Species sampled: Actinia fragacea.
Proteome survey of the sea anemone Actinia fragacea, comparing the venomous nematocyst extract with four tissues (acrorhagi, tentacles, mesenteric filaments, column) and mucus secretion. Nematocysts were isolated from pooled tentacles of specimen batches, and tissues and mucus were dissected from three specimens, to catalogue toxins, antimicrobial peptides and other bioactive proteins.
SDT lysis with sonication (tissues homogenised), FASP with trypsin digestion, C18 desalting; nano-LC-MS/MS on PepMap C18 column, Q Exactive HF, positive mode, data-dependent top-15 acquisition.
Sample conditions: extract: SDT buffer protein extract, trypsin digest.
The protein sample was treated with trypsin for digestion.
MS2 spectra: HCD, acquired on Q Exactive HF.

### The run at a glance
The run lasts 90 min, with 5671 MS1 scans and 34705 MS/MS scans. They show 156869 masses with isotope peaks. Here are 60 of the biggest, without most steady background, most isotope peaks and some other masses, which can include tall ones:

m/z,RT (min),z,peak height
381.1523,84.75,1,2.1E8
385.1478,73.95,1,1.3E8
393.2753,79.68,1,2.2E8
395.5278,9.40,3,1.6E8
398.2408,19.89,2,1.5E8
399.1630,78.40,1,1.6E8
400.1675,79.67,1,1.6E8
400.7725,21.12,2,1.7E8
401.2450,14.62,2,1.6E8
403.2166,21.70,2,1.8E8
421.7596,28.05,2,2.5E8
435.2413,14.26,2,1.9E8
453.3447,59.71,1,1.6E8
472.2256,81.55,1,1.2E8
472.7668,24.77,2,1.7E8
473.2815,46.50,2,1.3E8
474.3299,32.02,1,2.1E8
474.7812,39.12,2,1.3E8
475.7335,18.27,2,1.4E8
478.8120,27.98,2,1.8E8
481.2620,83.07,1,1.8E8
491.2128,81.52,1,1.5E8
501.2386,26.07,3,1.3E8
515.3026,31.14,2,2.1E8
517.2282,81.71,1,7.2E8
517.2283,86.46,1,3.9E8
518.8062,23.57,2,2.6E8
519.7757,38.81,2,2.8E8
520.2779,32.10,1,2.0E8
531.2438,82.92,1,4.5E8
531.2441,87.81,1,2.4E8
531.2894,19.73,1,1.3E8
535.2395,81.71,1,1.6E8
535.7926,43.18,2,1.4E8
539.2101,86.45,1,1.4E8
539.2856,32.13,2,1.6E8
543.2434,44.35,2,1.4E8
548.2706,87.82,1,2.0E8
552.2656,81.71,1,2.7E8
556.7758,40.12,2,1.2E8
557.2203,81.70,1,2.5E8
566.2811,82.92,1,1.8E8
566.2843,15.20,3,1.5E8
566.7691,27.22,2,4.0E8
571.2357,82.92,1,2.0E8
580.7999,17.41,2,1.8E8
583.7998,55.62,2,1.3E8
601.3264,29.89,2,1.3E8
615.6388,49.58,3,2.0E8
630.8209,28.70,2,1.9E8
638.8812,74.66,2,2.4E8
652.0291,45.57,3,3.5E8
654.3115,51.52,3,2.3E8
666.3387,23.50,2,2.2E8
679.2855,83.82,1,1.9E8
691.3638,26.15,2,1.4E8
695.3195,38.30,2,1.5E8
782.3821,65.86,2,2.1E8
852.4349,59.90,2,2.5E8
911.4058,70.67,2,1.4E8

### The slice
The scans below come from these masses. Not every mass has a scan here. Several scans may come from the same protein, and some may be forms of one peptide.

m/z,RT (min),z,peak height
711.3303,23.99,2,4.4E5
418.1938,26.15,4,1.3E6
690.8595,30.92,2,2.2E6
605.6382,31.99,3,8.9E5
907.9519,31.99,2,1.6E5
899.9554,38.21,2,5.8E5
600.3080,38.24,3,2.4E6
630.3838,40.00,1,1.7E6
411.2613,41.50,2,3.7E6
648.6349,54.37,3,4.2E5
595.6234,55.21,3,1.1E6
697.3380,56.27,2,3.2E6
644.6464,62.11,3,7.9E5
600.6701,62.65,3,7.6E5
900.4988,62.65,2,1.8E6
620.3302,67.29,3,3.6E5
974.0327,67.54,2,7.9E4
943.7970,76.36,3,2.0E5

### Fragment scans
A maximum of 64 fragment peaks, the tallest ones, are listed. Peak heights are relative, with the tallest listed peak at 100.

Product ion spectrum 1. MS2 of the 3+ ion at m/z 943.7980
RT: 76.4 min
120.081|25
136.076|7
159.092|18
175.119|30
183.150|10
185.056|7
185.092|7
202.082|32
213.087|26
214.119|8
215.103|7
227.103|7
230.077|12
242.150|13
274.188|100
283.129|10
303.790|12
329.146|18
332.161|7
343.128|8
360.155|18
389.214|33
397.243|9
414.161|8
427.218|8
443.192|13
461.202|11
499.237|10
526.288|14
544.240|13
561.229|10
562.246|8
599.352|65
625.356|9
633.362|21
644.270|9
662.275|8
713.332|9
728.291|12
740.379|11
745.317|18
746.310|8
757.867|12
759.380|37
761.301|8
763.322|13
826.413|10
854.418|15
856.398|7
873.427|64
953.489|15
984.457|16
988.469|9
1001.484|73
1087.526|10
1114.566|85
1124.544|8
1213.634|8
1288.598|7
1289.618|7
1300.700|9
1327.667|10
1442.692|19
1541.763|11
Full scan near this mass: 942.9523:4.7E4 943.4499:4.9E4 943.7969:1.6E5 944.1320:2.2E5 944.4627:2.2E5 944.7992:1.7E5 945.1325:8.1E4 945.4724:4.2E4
First choice: SNPDFTTPLSEVVDNVIQNC[+57.0215]PIDVR, secure
Assigned peaks: 175.119 y1 | 274.188 y2 | 389.214 y3 | 599.352 y5 | 759.380 y6 | 873.427 y7 | 1001.484 y8 | 1114.566 y9 | 1213.634 y10 | 1327.667 y11 | 1442.692 y12 | 1541.763 y13 | 202.082 b2 | 414.161 b4 | 561.229 b5 | 662.275 b6 | 763.322 b7 | 1288.598 b12 | 856.398 y7-NH3 | 984.457 y8-NH3 | 713.332 y12-NH3++ | 185.056 b2-NH3 | 644.270 b6-H2O | 745.317 b7-H2O | 746.310 b7-NH3 | 185.092 int PD-CO | 213.087 int PD | 214.119 int NV | 215.103 int VD | 230.077 int DN | 242.150 int IQ | 329.146 int VDN | 360.155 int PDF | 427.218 int PLSE | 461.202 int PDFT | 526.288 int PLSEV | 562.246 int PDFTT | 625.356 int PLSEVV | 120.081 immonium F

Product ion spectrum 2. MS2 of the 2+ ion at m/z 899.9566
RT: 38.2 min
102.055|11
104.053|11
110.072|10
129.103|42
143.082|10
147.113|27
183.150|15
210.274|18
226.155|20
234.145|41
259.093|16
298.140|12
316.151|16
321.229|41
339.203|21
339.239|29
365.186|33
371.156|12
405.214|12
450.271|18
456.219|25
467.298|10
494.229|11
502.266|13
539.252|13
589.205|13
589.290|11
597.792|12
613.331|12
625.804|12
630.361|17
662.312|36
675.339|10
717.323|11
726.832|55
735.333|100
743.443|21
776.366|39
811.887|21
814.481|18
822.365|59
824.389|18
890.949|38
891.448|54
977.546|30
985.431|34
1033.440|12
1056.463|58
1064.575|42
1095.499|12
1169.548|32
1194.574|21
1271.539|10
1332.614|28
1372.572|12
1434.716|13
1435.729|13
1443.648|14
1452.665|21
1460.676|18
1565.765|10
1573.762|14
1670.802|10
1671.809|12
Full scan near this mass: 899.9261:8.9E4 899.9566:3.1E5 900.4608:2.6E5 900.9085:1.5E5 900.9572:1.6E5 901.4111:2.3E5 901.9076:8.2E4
First choice: KPIQYLAYSPGSQ[+0.9840]MSK, secure
Assigned peaks: 147.113 y1 | 234.145 y2 | 365.186 y3 | 494.229 y4 | 735.333 y7 | 822.365 y8 | 985.431 y9 | 1056.463 y10 | 1169.548 y11 | 1332.614 y12 | 1460.676 y13 | 1573.762 y14 | 1670.802 y15 | 226.155 b2 | 339.239 b3 | 467.298 b4 | 630.361 b5 | 743.443 b6 | 814.481 b7 | 977.546 b8 | 1064.575 b9 | 1434.716 b13 | 1565.765 b14 | 129.103 y1-H2O | 717.323 y7-H2O | 1443.648 y13-NH3 | 321.229 b3-H2O | 450.271 b4-NH3 | 613.331 b5-NH3 | 890.949 precursor-H2O++ | 891.448 precursor-NH3++ | 339.203 int PIQ | 371.156 int PGSQ[+0.9840] | 405.214 int IQY | 502.266 int PIQY | 104.053 immonium M | 1435.729 b13 iso1 | 1671.809 y15 iso1

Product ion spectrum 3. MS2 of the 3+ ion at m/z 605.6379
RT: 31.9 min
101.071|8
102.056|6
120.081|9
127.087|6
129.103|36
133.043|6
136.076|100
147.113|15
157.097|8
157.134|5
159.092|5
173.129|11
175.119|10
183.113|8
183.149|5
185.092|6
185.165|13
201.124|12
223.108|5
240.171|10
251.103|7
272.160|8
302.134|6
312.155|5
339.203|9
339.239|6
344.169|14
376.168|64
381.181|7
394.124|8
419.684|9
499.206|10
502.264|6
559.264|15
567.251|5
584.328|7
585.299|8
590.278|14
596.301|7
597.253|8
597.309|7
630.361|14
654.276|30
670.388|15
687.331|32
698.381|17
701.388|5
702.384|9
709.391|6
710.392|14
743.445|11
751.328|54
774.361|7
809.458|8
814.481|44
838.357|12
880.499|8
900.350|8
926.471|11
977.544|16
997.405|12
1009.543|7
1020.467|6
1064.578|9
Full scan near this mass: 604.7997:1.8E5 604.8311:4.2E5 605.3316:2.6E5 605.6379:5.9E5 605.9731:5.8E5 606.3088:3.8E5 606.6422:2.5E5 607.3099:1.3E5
Compared with scan 2, the neutral mass is about 15.99 Da heavier. The peaks in common include that scan's b3, b5, b6, b7, b8, b9 and y1. Shifted by that mass: scan 2's y3 to 381.181, y7 to 751.328, y8 to 838.357.
First choice: KPIQYLAYSPGSQ[+0.9840]M[+15.9949]SK, probable
Assigned peaks: 147.113 y1 | 381.181 y3 | 597.253 y5 | 654.276 y6 | 751.328 y7 | 376.168 y7++ | 838.357 y8 | 419.684 y8++ | 339.239 b3 | 630.361 b5 | 743.445 b6 | 814.481 b7 | 977.544 b8 | 1064.578 b9 | 129.103 y1-H2O | 590.278 y6-CH4SO | 687.331 y7-CH4SO | 344.169 y7-CH4SO++ | 774.361 y8-CH4SO | 157.097 int SP-CO | 185.092 int SP | 223.108 int YS-CO | 251.103 int YS | 339.203 int PIQ | 502.264 int PIQY | 101.071 immonium Q | 136.076 immonium Y

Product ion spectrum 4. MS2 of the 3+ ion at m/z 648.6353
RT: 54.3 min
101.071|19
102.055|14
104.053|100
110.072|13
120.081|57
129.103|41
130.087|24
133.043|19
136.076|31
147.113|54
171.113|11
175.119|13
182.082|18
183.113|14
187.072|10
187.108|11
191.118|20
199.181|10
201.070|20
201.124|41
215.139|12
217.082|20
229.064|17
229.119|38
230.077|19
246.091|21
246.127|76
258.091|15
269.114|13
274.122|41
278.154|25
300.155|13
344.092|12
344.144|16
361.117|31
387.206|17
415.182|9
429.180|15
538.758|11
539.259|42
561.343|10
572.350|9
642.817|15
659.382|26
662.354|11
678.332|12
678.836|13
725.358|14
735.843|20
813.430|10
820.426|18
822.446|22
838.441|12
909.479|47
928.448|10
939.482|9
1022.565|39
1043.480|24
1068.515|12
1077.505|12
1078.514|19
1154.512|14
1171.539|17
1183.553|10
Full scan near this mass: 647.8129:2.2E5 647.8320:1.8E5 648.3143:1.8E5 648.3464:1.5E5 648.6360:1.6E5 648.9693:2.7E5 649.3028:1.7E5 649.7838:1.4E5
First choice: MNDLDALQDDHDGLLMK, secure
Assigned peaks: 147.113 y1 | 278.154 y2 | 561.343 y5 | 813.430 y7 | 928.448 y8 | 1043.480 y9 | 1171.539 y10 | 642.817 y11++ | 678.332 y12++ | 735.843 y13++ | 246.091 b2 | 361.117 b3 | 129.103 y1-H2O | 130.087 y1-NH3 | 1154.512 y10-NH3 | 229.064 b2-NH3 | 344.092 b3-NH3 | 300.155 int LDA | 344.144 int DLD | 415.182 int DLDA | 101.071 immonium Q | 104.053 immonium M | 110.072 immonium H | 678.836 y12++ iso1

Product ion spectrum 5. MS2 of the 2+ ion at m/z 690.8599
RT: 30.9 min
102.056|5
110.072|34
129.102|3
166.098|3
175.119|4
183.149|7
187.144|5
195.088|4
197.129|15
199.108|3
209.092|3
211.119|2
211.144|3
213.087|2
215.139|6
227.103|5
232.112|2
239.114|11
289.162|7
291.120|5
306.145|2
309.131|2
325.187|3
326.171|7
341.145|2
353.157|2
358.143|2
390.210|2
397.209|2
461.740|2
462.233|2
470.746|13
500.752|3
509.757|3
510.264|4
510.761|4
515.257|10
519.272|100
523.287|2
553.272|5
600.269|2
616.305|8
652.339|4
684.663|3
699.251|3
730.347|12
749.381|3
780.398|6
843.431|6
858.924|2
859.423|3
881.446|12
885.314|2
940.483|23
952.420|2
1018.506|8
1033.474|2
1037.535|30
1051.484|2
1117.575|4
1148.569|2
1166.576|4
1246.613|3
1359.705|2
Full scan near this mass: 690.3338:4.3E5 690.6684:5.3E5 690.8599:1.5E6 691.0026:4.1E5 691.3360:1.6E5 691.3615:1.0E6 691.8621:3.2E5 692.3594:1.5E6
First choice: LTEPPLNTPENR, secure
Assigned peaks: 175.119 y1 | 289.162 y2 | 515.257 y4 | 616.305 y5 | 730.347 y6 | 843.431 y7 | 940.483 y8 | 470.746 y8++ | 1037.535 y9 | 519.272 y9++ | 1166.576 y10 | 215.139 b2 | 461.740 y8-H2O++ | 462.233 y8-NH3++ | 510.264 y9-H2O++ | 510.761 y9-NH3++ | 1148.569 y10-H2O | 197.129 b2-H2O | 326.171 b3-H2O | 187.144 a2 | 183.149 int PL-CO | 199.108 int TP | 209.092 int EP-H2O | 211.144 int PL | 227.103 int EP | 325.187 int PLN | 341.145 int PEN | 523.287 int PPLNT | 102.056 immonium E

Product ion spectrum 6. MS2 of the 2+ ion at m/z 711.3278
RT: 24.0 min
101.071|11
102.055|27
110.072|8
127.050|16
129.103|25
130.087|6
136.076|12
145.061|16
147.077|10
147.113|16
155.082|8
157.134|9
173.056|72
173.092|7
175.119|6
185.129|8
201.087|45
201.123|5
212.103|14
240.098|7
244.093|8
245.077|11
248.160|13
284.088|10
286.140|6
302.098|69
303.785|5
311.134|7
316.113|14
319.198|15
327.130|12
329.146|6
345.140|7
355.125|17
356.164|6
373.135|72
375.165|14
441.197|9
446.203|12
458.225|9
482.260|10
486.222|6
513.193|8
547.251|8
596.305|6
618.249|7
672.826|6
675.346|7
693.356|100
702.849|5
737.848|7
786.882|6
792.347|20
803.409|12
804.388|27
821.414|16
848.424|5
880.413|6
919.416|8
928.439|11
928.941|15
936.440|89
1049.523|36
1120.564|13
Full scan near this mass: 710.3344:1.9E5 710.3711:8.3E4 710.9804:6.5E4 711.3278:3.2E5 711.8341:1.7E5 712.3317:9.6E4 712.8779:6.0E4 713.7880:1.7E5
First choice: GDEAIDQPNYATK, probable
Assigned peaks: 147.113 y1 | 248.160 y2 | 319.198 y3 | 482.260 y4 | 596.305 y5 | 693.356 y6 | 821.414 y7 | 936.440 y8 | 1049.523 y9 | 1120.564 y10 | 173.056 b2 | 302.098 b3 | 373.135 b4 | 486.222 b5 | 129.103 y1-H2O | 130.087 y1-NH3 | 675.346 y6-H2O | 803.409 y7-H2O | 804.388 y7-NH3 | 919.416 y8-NH3 | 284.088 b3-H2O | 355.125 b4-H2O | 145.061 a2 | 345.140 a4 | 458.225 a5 | 155.082 int AT-H2O | 157.134 int AI-CO | 173.092 int AT | 185.129 int AI | 201.087 int EA | 212.103 int PN | 244.093 int DQ | 245.077 int DE | 316.113 int DEA | 375.165 int PNY | 446.203 int PNYA | 547.251 int PNYAT | 101.071 immonium Q | 102.055 immonium E | 136.076 immonium Y

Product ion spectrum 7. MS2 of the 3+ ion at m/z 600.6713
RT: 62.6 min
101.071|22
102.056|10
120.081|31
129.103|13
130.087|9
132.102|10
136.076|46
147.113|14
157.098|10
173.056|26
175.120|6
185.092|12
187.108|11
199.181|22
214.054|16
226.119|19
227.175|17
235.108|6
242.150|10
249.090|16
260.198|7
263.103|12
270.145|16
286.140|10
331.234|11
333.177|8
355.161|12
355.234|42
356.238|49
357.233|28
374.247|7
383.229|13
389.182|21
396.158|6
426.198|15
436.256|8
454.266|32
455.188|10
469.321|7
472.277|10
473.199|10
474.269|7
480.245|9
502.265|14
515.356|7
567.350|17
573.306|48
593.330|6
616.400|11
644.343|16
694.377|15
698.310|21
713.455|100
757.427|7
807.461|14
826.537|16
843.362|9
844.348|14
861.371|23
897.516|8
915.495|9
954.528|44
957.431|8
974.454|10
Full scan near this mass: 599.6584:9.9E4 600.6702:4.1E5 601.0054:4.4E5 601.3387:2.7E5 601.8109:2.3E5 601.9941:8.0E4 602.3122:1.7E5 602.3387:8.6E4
First choice: AGNTEPQYIIPTAIAIK, secure
Assigned peaks: 147.113 y1 | 260.198 y2 | 331.234 y3 | 515.356 y5 | 616.400 y6 | 713.455 y7 | 357.233 y7++ | 826.537 y8 | 473.199 b5 | 698.310 b7 | 861.371 b8 | 974.454 b9 | 129.103 y1-H2O | 130.087 y1-NH3 | 455.188 b5-H2O | 843.362 b8-H2O | 844.348 b8-NH3 | 957.431 b9-NH3 | 101.071 a2 | 270.145 int PTA | 355.161 int EPQ | 383.229 int IPTA | 389.182 int PQY | 454.266 int PTAIA | 502.265 int PQYI | 567.350 int PTAIAI | 102.056 immonium E | 136.076 immonium Y

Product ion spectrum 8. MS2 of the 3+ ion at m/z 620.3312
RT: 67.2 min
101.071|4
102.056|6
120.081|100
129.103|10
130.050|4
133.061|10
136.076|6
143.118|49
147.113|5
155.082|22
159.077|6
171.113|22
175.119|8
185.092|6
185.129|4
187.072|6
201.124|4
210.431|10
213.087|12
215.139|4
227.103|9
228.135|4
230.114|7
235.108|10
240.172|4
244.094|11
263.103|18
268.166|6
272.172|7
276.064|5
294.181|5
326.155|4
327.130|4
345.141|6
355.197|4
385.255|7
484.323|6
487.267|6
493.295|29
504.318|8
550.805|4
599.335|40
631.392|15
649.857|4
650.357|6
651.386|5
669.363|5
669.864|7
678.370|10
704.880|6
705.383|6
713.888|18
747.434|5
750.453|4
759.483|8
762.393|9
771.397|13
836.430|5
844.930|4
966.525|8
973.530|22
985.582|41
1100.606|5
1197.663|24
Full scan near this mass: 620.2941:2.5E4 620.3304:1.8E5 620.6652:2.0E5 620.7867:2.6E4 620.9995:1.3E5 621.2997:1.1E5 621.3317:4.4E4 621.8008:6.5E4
First choice: GLFDAGTPDPEKFVLPR, secure
Assigned peaks: 175.119 y1 | 272.172 y2 | 385.255 y3 | 484.323 y4 | 631.392 y5 | 759.483 y6 | 985.582 y8 | 493.295 y8++ | 1100.606 y9 | 550.805 y9++ | 1197.663 y10 | 599.335 y10++ | 649.857 y11++ | 678.370 y12++ | 713.888 y13++ | 771.397 y14++ | 844.930 y15++ | 171.113 b2 | 669.363 y12-H2O++ | 704.880 y13-H2O++ | 762.393 y14-H2O++ | 836.430 y15-NH3++ | 143.118 a2 | 159.077 int GT | 185.092 int PD-CO | 187.072 int DA | 213.087 int PD | 227.103 int PE | 230.114 int AGT | 235.108 int FD-CO | 244.094 int DAG | 263.103 int FD | 345.141 int DAGT | 355.197 int PEK | 102.056 immonium E | 120.081 immonium F | 669.864 y12-H2O++ iso1 | 705.383 y13-H2O++ iso1

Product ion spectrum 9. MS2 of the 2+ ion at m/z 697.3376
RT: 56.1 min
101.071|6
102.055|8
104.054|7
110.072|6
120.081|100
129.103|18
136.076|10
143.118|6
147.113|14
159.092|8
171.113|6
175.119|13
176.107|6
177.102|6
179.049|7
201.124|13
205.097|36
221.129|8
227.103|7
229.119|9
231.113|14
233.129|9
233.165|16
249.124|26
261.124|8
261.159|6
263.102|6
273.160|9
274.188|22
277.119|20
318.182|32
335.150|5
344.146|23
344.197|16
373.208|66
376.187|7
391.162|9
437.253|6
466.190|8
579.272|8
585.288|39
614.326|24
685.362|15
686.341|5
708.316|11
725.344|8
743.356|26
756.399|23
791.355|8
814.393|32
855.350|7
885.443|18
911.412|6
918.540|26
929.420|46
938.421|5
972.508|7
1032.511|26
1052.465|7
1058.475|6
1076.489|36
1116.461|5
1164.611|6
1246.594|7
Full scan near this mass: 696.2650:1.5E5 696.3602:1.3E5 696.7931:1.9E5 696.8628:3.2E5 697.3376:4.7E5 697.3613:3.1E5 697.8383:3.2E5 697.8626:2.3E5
First choice: FGLFDAGTPDPEK, secure
Assigned peaks: 147.113 y1 | 373.208 y3 | 585.288 y5 | 686.341 y6 | 743.356 y7 | 814.393 y8 | 929.420 y9 | 1076.489 y10 | 1246.594 y12 | 205.097 b2 | 318.182 b3 | 129.103 y1-H2O | 725.344 y7-H2O | 911.412 y9-H2O | 1058.475 y10-H2O | 177.102 a2 | 143.118 int GL-CO | 171.113 int GL | 227.103 int PE | 233.165 int LF-CO | 261.159 int LF | 263.102 int FD | 376.187 int LFD | 391.162 int FDAG | 102.055 immonium E | 120.081 immonium F

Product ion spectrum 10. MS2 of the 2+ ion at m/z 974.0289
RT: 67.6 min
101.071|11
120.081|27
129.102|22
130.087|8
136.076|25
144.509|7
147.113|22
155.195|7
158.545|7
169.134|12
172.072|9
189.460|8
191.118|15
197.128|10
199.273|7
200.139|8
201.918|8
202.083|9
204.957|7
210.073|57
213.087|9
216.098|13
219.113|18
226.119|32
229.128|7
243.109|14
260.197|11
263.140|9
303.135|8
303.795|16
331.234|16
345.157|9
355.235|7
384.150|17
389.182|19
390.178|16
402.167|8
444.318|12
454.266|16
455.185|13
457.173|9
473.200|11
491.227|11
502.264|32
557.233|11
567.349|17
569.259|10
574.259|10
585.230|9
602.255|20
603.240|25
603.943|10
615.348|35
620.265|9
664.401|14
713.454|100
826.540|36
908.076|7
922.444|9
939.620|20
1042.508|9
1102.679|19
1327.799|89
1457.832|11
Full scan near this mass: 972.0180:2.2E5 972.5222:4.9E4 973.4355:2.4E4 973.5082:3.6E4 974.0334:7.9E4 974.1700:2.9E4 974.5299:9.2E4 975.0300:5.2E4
Compared with scan 7, this peptide measures about 147.05 Da heavier. Shared peaks include scan 7's y1, y2, y3, y7 and y8. Moved by the same mass: scan 7's b5 to 620.265 (b6 here).
First choice: FAGNTEPQYIIPTAIAIK, probable
Assigned peaks: 147.113 y1 | 260.197 y2 | 331.234 y3 | 444.318 y4 | 713.454 y7 | 826.540 y8 | 939.620 y9 | 1102.679 y10 | 1327.799 y12 | 664.401 y12++ | 219.113 b2 | 390.178 b4 | 491.227 b5 | 620.265 b6 | 129.102 y1-H2O | 130.087 y1-NH3 | 602.255 b6-H2O | 603.240 b6-NH3 | 191.118 a2 | 172.072 int GN | 216.098 int NT | 226.119 int PQ | 243.109 int AGN | 389.182 int PQY | 454.266 int PTAIA | 502.264 int PQYI | 567.349 int PTAIAI | 615.348 int PQYII | 101.071 immonium Q | 120.081 immonium F | 136.076 immonium Y

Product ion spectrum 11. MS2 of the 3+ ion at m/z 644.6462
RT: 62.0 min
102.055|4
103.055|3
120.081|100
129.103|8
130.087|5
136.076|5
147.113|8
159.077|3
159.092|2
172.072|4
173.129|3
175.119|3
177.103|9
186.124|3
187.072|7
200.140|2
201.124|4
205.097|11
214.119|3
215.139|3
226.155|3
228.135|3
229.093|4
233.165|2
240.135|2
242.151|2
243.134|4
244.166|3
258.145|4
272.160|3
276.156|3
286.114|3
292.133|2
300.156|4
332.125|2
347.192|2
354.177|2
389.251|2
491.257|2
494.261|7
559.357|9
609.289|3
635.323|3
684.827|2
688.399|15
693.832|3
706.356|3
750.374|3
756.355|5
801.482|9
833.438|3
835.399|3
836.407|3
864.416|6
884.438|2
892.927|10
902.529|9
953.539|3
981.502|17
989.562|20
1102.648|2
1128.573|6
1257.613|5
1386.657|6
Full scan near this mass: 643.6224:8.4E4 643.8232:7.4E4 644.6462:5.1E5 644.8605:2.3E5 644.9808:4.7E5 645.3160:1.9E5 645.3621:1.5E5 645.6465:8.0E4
First choice: FGGGNLEEFPKFDFAEK, secure
Assigned peaks: 147.113 y1 | 276.156 y2 | 347.192 y3 | 494.261 y4 | 609.289 y5 | 756.355 y6 | 981.502 y8 | 491.257 y8++ | 1128.573 y9 | 1257.613 y10 | 1386.657 y11 | 693.832 y11++ | 750.374 y12++ | 864.416 y15++ | 892.927 y16++ | 205.097 b2 | 129.103 y1-H2O | 130.087 y1-NH3 | 258.145 y2-H2O | 684.827 y11-H2O++ | 177.103 a2 | 172.072 int GN | 200.140 int NL-CO | 215.139 int LE-CO | 226.155 int PK | 228.135 int NL | 229.093 int GGN | 243.134 int LE | 286.114 int GGGN | 635.323 int PKFDF | 706.356 int PKFDFA | 102.055 immonium E | 120.081 immonium F

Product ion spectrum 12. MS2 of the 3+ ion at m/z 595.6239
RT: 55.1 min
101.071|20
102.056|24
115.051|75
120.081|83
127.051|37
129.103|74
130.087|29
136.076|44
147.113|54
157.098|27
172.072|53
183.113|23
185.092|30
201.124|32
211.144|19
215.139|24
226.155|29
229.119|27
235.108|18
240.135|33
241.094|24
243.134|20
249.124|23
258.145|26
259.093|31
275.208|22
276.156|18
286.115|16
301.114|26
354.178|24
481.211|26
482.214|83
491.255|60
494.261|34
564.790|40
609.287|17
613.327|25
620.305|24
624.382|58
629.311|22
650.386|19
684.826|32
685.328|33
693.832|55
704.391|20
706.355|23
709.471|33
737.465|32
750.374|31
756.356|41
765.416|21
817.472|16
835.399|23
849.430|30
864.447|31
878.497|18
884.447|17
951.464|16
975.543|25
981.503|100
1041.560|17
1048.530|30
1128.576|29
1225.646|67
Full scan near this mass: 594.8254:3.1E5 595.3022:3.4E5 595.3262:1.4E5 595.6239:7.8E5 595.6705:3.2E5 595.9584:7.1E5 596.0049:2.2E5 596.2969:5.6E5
Relative to scan 11, this peptide measures about 147.07 Da lighter. Recurring here: that scan's y4, y5, y6, y8, y8++, y9, y11++ and y12++.
First choice: GGGNLEEFPKFDFAEK, secure
Assigned peaks: 147.113 y1 | 276.156 y2 | 494.261 y4 | 609.287 y5 | 756.356 y6 | 884.447 y7 | 981.503 y8 | 491.255 y8++ | 1128.576 y9 | 564.790 y9++ | 629.311 y10++ | 693.832 y11++ | 750.374 y12++ | 115.051 b2 | 172.072 b3 | 286.115 b4 | 129.103 y1-H2O | 130.087 y1-NH3 | 258.145 y2-H2O | 620.305 y10-H2O++ | 684.826 y11-H2O++ | 215.139 int LE-CO | 226.155 int PK | 243.134 int LE | 259.093 int EE | 481.211 int FDFA | 706.355 int PKFDFA | 102.056 immonium E | 120.081 immonium F | 685.328 y11-H2O++ iso1

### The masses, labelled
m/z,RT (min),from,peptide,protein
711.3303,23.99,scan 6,GDEAIDQPNYATK,Actin-related protein 3 (A0A6P8J1Y2)
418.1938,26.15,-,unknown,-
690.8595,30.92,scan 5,LTEPPLNTPENR,Actin-related protein 3 (A0A6P8J1Y2)
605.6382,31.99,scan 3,KPIQYLAYSPGSQ[+0.9840]M[+15.9949]SK,Uncharacterized protein LOC116297541 (A0A6P8I287)
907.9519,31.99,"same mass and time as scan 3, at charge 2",KPIQYLAYSPGSQ[+0.9840]M[+15.9949]SK,Uncharacterized protein LOC116297541 (A0A6P8I287)
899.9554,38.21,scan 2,KPIQYLAYSPGSQ[+0.9840]MSK,Uncharacterized protein LOC116297541 (A0A6P8I287)
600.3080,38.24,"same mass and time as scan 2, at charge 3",KPIQYLAYSPGSQ[+0.9840]MSK,Uncharacterized protein LOC116297541 (A0A6P8I287)
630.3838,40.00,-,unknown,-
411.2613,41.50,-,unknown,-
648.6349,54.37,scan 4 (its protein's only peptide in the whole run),MNDLDALQDDHDGLLMK,Myosin-9-like (A0A6P8I228) (rests on one peptide)
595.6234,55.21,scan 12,GGGNLEEFPKFDFAEK,"ATP synthase-coupling factor 6, mitochondrial-like (A0A6P8HWS3)"
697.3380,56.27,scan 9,FGLFDAGTPDPEK,Uncharacterized protein LOC116297541 (A0A6P8I287)
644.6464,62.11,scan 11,FGGGNLEEFPKFDFAEK,"ATP synthase-coupling factor 6, mitochondrial-like (A0A6P8HWS3)"
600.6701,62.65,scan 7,AGNTEPQYIIPTAIAIK,Actin-related protein 3 (A0A6P8J1Y2)
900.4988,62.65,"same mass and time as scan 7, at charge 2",AGNTEPQYIIPTAIAIK,Actin-related protein 3 (A0A6P8J1Y2)
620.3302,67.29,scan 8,GLFDAGTPDPEKFVLPR,Uncharacterized protein LOC116297541 (A0A6P8I287)
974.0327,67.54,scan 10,FAGNTEPQYIIPTAIAIK,Actin-related protein 3 (A0A6P8J1Y2)
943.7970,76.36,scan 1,SNPDFTTPLSEVVDNVIQNC[+57.0215]PIDVR,Actin-related protein 3 (A0A6P8J1Y2)

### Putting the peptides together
- Scans 1, 5, 6, 7 and 10: 5 peptides of Actin-related protein 3 (LOC116306201, A0A6P8J1Y2, Actinia tenebrosa). These scans cover residues 21-38, 63-75, 112-123 and 288-312 of its 418 residues.
- Scans 2, 3, 8 and 9: 3 peptides of Uncharacterized protein LOC116297541 (LOC116297541, A0A6P8I287, Actinia tenebrosa). These scans cover residues 222-237 and 246-263 of its 287 residues.
- Scans 11 and 12: 2 peptides of ATP synthase-coupling factor 6, mitochondrial-like (LOC116295973, A0A6P8HWS3, Actinia tenebrosa). These scans cover residues 86-102 of its 102 residues.